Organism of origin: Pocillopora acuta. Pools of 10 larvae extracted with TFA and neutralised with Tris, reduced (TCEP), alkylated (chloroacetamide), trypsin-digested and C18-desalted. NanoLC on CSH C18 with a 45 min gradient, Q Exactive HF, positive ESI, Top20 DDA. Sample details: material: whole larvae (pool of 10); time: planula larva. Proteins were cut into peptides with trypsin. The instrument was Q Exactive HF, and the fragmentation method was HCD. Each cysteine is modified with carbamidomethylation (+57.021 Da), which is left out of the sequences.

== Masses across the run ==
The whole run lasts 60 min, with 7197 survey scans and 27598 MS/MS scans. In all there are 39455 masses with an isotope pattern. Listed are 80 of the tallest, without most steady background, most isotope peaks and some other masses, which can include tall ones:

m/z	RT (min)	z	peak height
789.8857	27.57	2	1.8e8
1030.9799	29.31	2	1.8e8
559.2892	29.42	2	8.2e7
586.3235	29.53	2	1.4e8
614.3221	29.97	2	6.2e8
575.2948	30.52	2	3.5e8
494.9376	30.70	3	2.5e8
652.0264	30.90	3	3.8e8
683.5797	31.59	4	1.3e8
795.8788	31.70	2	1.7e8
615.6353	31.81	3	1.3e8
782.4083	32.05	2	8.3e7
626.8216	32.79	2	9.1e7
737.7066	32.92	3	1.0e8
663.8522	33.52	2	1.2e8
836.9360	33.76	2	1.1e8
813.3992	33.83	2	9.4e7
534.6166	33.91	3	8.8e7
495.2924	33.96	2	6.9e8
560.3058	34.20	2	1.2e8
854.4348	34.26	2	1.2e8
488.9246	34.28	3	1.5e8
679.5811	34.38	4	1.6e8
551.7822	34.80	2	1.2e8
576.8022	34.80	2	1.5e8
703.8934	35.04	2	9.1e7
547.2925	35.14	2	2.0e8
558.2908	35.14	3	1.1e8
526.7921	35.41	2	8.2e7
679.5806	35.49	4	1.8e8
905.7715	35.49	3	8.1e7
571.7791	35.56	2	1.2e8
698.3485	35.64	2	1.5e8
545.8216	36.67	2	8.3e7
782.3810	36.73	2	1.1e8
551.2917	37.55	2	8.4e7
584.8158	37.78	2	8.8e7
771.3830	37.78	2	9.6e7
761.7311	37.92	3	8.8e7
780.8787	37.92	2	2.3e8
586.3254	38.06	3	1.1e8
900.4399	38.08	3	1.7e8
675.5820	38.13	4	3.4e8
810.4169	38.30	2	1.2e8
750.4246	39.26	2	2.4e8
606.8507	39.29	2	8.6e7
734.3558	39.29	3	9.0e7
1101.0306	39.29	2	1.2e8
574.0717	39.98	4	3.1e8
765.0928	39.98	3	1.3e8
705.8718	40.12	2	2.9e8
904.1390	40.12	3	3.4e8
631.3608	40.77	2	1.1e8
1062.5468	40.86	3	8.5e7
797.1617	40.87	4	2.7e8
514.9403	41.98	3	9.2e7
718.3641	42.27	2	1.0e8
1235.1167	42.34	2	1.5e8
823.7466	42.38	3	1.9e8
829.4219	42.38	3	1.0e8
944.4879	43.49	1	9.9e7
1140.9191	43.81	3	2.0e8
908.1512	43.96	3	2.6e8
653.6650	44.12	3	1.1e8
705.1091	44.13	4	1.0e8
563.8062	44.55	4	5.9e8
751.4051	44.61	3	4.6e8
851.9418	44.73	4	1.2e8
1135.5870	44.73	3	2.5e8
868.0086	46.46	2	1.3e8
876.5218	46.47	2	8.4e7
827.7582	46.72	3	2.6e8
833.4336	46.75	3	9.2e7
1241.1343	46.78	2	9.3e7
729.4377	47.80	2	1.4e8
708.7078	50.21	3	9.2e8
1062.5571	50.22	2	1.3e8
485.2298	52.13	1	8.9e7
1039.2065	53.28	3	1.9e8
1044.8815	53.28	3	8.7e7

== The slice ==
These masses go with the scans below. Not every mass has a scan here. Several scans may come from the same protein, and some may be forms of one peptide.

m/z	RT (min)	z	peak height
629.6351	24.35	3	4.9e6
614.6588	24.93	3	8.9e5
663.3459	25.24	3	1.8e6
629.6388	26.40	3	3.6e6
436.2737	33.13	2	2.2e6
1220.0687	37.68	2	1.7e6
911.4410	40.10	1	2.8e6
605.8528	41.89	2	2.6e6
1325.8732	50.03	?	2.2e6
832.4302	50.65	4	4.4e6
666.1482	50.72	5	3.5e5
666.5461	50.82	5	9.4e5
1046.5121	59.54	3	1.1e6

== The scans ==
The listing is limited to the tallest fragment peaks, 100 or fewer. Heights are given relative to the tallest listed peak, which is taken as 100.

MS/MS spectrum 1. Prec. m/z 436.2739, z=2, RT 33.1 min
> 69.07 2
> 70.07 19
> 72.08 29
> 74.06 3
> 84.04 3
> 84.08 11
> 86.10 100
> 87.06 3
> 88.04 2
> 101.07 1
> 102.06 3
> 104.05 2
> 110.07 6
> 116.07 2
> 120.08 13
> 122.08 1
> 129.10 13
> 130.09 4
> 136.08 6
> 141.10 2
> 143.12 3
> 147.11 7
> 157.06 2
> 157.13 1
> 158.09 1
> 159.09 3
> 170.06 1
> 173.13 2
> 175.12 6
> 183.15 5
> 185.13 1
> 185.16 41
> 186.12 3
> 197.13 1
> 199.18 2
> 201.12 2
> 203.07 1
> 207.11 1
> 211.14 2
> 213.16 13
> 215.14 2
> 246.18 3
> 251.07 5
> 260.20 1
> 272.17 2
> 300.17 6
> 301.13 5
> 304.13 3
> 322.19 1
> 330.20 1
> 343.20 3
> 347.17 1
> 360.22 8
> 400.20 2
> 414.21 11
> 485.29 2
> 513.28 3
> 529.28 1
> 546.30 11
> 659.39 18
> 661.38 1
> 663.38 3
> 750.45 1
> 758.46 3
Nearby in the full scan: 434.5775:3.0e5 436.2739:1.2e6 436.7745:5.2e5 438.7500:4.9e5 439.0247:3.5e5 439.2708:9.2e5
Ranking:
1. LVIWNVK: 99%
Assigned peaks:
imm(V) 72.08
imm(K-NH3) 84.08
imm(L/I) 86.10
imm(N) 87.06
y1-H2O 129.10
y1-NH3 130.09
y1 147.11
imm(W) 159.09
a2 185.16
b2 213.16
y2 246.18
int IW-CO 272.17
int IW 300.17
int WN 301.13
y5++ 330.20
y3-NH3 343.20
y3 360.22
int WNV 400.20
int IWN 414.21
int VIWN 513.28
y4-NH3 529.28
y4 546.30
y5 659.39
y6 758.46

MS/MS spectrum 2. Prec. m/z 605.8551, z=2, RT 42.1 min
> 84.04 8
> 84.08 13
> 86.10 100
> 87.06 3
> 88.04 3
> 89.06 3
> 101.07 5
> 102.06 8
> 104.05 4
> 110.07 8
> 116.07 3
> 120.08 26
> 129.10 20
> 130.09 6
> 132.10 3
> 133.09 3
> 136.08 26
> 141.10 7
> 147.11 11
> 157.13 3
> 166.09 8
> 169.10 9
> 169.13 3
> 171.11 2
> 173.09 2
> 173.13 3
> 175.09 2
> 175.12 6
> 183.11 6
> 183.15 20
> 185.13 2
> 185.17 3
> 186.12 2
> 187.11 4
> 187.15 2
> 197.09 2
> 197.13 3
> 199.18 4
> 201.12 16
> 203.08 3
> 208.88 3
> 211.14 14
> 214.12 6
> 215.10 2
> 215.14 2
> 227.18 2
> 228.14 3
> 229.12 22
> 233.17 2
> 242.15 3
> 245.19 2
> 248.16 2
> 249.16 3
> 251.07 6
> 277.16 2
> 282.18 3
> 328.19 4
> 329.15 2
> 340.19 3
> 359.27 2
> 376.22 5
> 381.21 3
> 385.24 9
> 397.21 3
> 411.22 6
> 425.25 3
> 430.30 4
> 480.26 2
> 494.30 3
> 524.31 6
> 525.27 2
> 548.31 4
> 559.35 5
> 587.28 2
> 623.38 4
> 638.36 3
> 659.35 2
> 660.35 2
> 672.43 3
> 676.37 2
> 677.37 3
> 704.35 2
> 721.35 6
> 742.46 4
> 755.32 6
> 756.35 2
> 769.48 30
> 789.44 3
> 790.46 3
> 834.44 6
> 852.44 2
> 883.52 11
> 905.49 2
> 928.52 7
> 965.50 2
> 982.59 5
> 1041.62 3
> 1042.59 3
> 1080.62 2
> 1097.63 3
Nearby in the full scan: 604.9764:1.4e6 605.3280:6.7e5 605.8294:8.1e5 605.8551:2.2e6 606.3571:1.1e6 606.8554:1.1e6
Ranking:
1. LDVNPIEALVK: 99%
Assigned peaks:
imm(E-H2O) 84.04
imm(K-NH3) 84.08
imm(L/I) 86.10
imm(N) 87.06
imm(D) 88.04
imm(E) 102.06
y1-H2O 129.10
y1-NH3 130.09
y1 147.11
a2 201.12
b2 229.12
b3 328.19
int DVN 329.15
int PIE 340.19
y3 359.27
y7++ 385.24
int PIEA 411.22
y4 430.30
int PIEAL 524.31
y5 559.35
int PIEALV 623.38
y6 672.43
y7 769.48
b8-H2O 834.44
b8 852.44
y8 883.52
y9 982.59
y10 1097.63

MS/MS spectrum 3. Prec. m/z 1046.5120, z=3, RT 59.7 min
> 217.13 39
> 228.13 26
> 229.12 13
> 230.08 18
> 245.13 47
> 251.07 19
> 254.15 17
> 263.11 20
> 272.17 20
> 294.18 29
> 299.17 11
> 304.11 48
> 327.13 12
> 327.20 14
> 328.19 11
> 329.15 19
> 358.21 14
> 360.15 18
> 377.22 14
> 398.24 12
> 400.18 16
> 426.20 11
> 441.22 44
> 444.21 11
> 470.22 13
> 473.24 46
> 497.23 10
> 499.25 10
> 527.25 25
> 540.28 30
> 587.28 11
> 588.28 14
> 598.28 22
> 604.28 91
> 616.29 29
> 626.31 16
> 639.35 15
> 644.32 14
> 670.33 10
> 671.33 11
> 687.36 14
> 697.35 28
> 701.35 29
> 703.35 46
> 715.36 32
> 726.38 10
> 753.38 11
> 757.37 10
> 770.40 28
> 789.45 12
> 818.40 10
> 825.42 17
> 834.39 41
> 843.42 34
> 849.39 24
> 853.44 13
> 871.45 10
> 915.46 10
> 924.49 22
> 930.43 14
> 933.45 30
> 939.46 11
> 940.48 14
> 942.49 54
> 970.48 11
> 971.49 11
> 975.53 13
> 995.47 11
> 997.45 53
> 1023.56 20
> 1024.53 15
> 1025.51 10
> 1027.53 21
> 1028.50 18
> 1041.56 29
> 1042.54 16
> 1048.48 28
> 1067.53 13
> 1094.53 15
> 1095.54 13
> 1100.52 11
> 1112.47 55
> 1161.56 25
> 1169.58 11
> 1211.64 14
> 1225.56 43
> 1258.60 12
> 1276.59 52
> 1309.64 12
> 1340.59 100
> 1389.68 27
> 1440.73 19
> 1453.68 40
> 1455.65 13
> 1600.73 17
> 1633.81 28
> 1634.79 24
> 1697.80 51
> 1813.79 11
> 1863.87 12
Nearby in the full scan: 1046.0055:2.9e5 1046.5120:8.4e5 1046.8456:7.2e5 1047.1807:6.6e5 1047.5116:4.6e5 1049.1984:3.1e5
Ranking:
1. ASLSEGAVQVVAVNDPFIDLDYMVYM[Oxidation]FK: 99%
Assigned peaks:
int PF-CO 217.13
int VQ 228.13
int ID 229.12
int ND 230.08
int PF 245.13
b3-H2O 254.15
y2 294.18
int AVQ 299.17
int NDP 327.13
int VQV 327.20
int VND 329.15
int PFI 358.21
int DPF 360.15
y3-CH4SO 377.22
int AVQV 398.24
int AVND 400.18
int VNDP 426.20
y3 441.22
b5-H2O 470.22
int DPFI 473.24
b6-H2O 527.25
y4-CH4SO 540.28
b7-H2O 598.28
y4 604.28
b7 616.29
y5-CH4SO 639.35
b8-H2O 697.35
int PFIDLD 701.35
y5 703.35
b8 715.36
b9-H2O 825.42
y6 834.39
b9 843.42
y13++ 849.39
b10-H2O 924.49
y7-CH4SO 933.45
b10 942.49
y7 997.45
b11-H2O 1023.56
b11-NH3 1024.53
b11 1041.56
y8-CH4SO 1048.48
y8 1112.47
y9-CH4SO 1161.56
y9 1225.56
y10-CH4SO 1276.59
y10 1340.59
y11-CH4SO 1389.68
b15 1440.73
y11 1453.68
y12 1600.73
y13-CH4SO 1633.81
y13 1697.80

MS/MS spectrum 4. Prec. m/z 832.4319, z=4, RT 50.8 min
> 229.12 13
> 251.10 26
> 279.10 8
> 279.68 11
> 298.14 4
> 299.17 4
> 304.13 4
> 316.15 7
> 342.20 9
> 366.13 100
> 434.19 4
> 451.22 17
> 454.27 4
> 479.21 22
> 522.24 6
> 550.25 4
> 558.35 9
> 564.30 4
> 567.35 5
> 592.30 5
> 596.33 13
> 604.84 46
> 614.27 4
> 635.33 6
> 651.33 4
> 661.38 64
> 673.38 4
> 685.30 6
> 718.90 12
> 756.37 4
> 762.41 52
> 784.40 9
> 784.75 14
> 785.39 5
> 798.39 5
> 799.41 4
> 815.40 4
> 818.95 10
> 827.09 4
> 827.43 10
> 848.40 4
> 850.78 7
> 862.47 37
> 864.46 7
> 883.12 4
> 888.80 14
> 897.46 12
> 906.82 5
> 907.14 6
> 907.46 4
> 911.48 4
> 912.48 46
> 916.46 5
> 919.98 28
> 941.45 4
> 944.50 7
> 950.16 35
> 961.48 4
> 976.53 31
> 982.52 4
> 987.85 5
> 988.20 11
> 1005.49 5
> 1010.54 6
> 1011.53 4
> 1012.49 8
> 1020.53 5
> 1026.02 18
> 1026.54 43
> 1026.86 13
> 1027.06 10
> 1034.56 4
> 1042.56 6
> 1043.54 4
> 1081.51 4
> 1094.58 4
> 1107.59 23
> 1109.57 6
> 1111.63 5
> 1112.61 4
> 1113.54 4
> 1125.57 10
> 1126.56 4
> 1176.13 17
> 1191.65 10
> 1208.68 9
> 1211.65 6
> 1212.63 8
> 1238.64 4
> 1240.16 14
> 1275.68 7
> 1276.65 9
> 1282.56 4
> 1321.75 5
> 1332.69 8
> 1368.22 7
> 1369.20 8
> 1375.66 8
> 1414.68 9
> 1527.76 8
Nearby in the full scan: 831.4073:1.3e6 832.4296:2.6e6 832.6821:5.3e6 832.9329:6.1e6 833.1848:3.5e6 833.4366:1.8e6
Ranking:
1. SYDILANAGAHYVIDSISDLPPVIEDINRR: 99%
Assigned peaks:
int DI 229.12
b2 251.10
int YD 279.10
y4++ 279.68
int IDS-H2O 298.14
int LAN 299.17
int IDS 316.15
int DIL 342.20
b3 366.13
a4 451.22
b4 479.21
y4 558.35
a5 564.30
b5 592.30
y10-NH3++ 596.33
y10++ 604.84
int PPVIED 651.33
y11++ 661.38
y5 673.38
y12++ 718.90
y13++ 762.41
y20+++ 784.40
y6-NH3 785.39
y14++ 818.95
y22+++ 827.09
y22+++ isotope 827.43
b8 848.40
y23+++ 850.78
y15++ 862.47
y24+++ 888.80
y16-NH3++ 911.48
y25+++ 912.48
y16++ 919.98
y26+++ 950.16
y17++ 976.53
y27+++ 987.85
y9-NH3 1094.58
y19++ 1107.59
precursor+++ 1109.57
y9 1111.63
b11 1113.54
y20++ 1176.13
y10-NH3 1191.65
y10 1208.68
y21++ 1211.65
y22++ 1240.16
y23++ 1275.68
y11 1321.75
y24++ 1332.69
y25++ 1368.22
b13 1375.66

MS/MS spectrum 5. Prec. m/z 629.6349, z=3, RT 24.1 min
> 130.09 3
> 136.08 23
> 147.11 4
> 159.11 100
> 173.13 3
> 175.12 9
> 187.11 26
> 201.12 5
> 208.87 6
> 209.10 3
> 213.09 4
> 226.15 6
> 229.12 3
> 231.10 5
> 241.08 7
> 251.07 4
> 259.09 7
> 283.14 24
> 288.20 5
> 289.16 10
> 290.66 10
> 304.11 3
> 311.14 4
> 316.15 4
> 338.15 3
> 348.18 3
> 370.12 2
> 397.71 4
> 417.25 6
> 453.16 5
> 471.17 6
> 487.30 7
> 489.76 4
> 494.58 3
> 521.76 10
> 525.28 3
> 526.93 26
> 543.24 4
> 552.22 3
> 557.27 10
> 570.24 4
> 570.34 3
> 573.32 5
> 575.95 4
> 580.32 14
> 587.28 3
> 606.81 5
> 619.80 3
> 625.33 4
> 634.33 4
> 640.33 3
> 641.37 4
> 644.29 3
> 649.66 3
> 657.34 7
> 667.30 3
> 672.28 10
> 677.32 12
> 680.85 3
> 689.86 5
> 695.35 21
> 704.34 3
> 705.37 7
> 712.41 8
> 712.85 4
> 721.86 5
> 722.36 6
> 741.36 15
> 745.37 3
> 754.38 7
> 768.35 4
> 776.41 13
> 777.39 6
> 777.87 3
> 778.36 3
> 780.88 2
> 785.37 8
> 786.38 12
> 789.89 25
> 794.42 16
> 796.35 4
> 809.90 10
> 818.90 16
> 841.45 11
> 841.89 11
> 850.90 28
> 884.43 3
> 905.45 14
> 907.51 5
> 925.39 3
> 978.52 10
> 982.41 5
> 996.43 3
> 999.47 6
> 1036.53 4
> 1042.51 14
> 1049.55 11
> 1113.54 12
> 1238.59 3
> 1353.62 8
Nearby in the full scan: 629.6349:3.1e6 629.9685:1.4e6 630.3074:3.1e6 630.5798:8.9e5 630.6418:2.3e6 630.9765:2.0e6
Ranking:
1. EHLPLEGIFDSDDIMR: 40%
Assigned peaks:
y1 175.12
y5-H2O++ 316.15
b11++ 619.80
b12++ 677.32
y13-H2O++ 745.37
b7 776.41
b9 1036.53
b11 1238.59
b12 1353.62

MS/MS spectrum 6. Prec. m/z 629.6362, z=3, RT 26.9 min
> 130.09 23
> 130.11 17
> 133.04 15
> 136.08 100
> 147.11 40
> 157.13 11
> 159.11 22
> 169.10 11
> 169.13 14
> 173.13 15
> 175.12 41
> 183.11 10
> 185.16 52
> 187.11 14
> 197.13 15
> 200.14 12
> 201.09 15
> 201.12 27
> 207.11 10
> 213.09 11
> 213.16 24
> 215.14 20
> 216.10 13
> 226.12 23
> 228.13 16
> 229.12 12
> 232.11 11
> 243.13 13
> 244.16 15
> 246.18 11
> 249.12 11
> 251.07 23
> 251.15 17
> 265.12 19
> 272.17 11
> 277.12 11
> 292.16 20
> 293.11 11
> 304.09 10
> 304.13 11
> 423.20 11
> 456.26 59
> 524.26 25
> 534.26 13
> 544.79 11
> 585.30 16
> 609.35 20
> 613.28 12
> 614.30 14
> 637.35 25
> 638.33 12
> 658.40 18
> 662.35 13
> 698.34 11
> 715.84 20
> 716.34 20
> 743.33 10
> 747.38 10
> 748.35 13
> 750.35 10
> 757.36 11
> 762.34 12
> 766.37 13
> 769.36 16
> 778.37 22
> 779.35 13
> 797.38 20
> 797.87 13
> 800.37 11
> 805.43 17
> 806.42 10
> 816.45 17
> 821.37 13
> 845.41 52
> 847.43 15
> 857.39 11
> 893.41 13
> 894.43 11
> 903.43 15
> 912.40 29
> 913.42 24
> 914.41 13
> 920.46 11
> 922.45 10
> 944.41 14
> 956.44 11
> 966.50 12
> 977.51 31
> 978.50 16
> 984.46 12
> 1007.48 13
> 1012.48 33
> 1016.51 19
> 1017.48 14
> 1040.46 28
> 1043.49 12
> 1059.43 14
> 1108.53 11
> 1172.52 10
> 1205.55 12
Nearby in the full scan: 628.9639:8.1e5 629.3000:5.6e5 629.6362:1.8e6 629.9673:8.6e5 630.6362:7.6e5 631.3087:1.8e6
Ranking:
1. LVEDPQYEEHISWNK: 45%
Assigned peaks:
y1-NH3 130.09
imm(Y) 136.08
y1 147.11
a2 185.16
b2 213.16
y4 534.26
y11++ 715.84
y11++ isotope 716.34
b7 845.41
b8-H2O 956.44
y9 1205.55

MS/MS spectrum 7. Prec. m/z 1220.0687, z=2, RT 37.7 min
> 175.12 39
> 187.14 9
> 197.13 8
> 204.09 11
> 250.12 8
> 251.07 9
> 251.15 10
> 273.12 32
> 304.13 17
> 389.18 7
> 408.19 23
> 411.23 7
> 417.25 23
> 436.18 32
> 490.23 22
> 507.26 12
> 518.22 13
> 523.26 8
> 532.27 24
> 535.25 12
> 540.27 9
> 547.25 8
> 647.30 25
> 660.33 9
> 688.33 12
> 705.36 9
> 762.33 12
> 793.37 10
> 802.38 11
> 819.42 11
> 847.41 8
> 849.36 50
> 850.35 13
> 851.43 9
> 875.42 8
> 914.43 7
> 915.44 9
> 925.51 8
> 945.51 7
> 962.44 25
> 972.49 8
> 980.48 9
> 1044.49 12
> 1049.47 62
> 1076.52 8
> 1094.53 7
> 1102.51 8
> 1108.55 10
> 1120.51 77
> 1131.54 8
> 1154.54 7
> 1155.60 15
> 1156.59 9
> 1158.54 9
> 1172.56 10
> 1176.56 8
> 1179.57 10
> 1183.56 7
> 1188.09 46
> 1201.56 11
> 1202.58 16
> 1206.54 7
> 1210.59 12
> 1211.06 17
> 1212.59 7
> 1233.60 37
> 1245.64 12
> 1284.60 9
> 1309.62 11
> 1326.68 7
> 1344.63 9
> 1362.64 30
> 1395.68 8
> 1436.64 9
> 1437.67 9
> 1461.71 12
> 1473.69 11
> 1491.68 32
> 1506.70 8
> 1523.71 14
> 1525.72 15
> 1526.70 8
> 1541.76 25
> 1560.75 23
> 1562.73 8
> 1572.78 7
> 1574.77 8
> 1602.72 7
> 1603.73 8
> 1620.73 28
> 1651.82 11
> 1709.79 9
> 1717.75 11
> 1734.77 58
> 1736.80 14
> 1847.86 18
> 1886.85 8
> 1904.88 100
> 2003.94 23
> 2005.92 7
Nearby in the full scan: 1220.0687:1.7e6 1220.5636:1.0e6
Ranking:
1. TGNYVGLNEEEIASLSDDDLER: 90%
Assigned peaks:
y1 175.12
b3 273.12
a4 408.19
y3 417.25
b4 436.18
a5 507.26
b5-NH3 518.22
y4 532.27
b5 535.25
y5 647.30
b7-NH3 688.33
b7 705.36
y6 762.33
b8-NH3 802.38
y7 849.36
y8 962.44
y9 1049.47
y10-H2O 1102.51
y10 1120.51
precursor-H2O++ 1211.06
y11 1233.60
y12-H2O 1344.63
y12 1362.64
y13 1491.68
y14-H2O 1602.72
y14-H2O isotope 1603.73
y14 1620.73
y15-NH3 1717.75
y15 1734.77
y16 1847.86
y17-H2O 1886.85
y17 1904.88
y18 2003.94

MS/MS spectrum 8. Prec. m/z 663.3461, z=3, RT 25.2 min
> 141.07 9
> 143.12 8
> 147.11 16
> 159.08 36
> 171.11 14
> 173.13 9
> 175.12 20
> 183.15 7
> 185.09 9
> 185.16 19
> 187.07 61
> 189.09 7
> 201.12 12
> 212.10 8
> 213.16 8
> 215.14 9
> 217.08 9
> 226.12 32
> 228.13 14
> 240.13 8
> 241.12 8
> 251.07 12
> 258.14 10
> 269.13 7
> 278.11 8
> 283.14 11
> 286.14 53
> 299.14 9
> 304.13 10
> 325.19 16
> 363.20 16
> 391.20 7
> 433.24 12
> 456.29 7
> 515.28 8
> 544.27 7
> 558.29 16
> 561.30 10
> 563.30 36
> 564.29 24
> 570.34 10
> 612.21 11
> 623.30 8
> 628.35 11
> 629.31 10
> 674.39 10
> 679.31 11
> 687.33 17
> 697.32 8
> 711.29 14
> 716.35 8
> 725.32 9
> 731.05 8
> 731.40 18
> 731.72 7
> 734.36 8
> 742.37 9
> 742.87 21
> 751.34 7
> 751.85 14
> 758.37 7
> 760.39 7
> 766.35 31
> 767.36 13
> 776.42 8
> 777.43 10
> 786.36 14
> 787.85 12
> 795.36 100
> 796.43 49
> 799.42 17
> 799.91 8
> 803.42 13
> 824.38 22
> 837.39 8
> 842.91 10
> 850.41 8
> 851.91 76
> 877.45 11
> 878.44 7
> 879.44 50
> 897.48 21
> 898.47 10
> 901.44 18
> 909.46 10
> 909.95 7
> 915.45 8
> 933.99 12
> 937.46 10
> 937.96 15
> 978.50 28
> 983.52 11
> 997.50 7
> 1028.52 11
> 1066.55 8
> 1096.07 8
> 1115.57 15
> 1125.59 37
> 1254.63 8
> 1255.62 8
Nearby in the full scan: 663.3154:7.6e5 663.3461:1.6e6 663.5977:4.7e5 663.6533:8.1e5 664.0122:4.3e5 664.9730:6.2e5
Ranking:
1. LGGYLTDENKTPENPAIR: 90%
Assigned peaks:
a2 143.12
b2 171.11
y1 175.12
b3 228.13
a4 363.20
b4 391.20
y4 456.29
y10-H2O++ 561.30
y5 570.34
y13-NH3++ 734.36
y13++ 742.87
y7 796.43
y14++ 799.42
y8 897.48
y16++ 909.46
y17++ 937.96

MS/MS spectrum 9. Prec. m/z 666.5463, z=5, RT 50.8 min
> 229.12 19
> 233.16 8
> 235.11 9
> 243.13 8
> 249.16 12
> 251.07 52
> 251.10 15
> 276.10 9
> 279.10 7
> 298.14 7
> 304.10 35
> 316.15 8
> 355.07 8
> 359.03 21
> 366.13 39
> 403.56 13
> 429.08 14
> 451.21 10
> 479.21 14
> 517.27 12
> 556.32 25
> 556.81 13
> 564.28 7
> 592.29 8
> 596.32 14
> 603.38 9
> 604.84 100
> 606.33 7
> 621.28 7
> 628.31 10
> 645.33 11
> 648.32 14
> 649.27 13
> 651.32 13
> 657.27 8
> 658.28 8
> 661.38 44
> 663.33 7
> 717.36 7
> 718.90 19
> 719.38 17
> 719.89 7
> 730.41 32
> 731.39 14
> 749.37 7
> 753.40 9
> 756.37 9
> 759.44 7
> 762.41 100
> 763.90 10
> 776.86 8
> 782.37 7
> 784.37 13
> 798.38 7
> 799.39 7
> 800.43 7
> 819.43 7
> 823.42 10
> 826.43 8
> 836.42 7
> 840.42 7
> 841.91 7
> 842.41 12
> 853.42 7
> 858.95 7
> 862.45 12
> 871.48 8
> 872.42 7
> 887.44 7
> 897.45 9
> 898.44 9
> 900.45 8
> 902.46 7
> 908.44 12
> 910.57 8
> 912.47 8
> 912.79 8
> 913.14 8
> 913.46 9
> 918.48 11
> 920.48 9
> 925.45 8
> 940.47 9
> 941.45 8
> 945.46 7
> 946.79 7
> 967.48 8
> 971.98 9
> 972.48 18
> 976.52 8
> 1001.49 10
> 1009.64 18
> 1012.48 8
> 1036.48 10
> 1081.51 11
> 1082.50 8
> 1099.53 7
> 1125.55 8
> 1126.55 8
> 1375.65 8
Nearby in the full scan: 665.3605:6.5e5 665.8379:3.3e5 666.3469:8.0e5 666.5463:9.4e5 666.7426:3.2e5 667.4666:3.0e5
Ranking:
1. SYDILANAGAHYVIDSISDLPPVIEDINRR as its M+2 isotope: 85%
Assigned peaks:
b2 251.10
int IDS-H2O 298.14
int IDS 316.15
b3 366.13
y10+++ 403.56
b4 479.21
y9++ 556.32
b5 592.29
y10-NH3++ 596.32
y10++ 604.84
b6-H2O 645.33
y11++ 661.38
b6 663.33
y12++ 718.90
y13-H2O++ 753.40
y13++ 762.41
b9-H2O 887.44
b17++ 902.46
y25+++ 912.47
y17++ 976.52
b21-H2O++ 1099.53
b13 1375.65

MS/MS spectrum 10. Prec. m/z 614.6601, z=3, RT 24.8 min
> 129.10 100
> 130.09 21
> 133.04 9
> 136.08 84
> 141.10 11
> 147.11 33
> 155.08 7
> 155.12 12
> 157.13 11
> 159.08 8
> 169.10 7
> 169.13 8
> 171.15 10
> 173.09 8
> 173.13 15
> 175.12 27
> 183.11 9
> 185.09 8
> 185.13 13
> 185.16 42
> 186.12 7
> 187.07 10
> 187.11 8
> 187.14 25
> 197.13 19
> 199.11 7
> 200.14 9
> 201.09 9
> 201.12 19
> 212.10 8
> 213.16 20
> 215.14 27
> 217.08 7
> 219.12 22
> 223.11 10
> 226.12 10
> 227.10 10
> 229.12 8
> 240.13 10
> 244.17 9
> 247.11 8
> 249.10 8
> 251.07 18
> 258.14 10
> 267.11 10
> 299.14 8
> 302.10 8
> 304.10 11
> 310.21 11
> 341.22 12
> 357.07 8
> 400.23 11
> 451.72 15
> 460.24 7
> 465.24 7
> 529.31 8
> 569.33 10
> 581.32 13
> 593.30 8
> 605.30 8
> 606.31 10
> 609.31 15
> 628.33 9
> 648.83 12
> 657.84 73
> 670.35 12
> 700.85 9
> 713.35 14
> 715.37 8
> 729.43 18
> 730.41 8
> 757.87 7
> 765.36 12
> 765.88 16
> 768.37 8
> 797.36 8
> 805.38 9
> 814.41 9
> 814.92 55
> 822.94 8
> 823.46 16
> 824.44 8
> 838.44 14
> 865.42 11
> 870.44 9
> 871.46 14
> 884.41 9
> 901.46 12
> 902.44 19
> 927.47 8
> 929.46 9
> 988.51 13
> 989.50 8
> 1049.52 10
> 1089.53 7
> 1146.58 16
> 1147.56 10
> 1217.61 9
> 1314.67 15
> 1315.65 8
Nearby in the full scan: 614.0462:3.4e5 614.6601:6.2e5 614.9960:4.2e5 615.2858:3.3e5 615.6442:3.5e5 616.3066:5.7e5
Ranking:
1. LTLAEPAGTSGDLRPSEK: 99%
Assigned peaks:
y1-H2O 129.10
y1-NH3 130.09
y1 147.11
y3-H2O++ 173.09
a2 187.14
b2-H2O 197.13
b2 215.14
int PAG 226.12
y2-H2O 258.14
b3-H2O 310.21
y4 460.24
y12++ 609.31
y13-H2O++ 648.83
y13++ 657.84
y14-H2O++ 713.35
y6 729.43
y15++ 757.87
y16++ 814.41
y8 901.46
y9 988.51
y10 1089.53
y11 1146.58
y12 1217.61
y13 1314.67

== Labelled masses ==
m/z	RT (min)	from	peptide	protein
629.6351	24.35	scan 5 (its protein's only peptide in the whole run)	EHLPLEGIFDSDDIMR (only a guess)	FH2 domain-containing protein (A0AAU9X679), if the peptide is right (rests on one peptide)
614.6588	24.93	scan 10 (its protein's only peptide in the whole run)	LTLAEPAGTSGDLRPSEK	Anamorsin homolog (A0A3M6TM94) (rests on one peptide)
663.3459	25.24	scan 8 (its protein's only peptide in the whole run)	LGGYLTDENKTPENPAIR	Uncharacterized protein (A0A3M6TA65) (rests on one peptide)
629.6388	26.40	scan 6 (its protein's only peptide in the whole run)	LVEDPQYEEHISWNK (only a guess)	HSF-type DNA-binding domain-containing protein (A0AAU9VZQ7), if the peptide is right (rests on one peptide)
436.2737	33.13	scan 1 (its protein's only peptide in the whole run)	LVIWNVK	Actin-related protein 2/3 complex subunit (A0A3M6TET8) (rests on one peptide)
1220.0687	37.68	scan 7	TGNYVGLNEEEIASLSDDDLER	Phosphonoacetaldehyde hydrolase (A0AAU9W7R0)
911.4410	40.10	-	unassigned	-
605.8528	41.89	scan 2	LDVNPIEALVK	Phosphonoacetaldehyde hydrolase (A0AAU9W7R0)
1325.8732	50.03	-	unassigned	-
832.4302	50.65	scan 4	SYDILANAGAHYVIDSISDLPPVIEDINRR	Phosphonoacetaldehyde hydrolase (A0AAU9W7R0)
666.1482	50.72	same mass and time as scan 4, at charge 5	SYDILANAGAHYVIDSISDLPPVIEDINRR	Phosphonoacetaldehyde hydrolase (A0AAU9W7R0)
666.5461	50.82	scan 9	SYDILANAGAHYVIDSISDLPPVIEDINRR as its M+2 isotope	Phosphonoacetaldehyde hydrolase (A0AAU9W7R0)
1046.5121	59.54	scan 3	ASLSEGAVQVVAVNDPFIDLDYMVYM[Oxidation]FK	Glyceraldehyde-3-phosphate dehydrogenase (A0AAU9X3G9)

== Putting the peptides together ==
- Scans 2, 4, 7 and 9: 3 peptides of Phosphonoacetaldehyde hydrolase (PMEA_00034811, A0AAU9W7R0, Pocillopora meandrina). These scans cover residues 772-782, 806-827 and 832-861 of its 868 residues.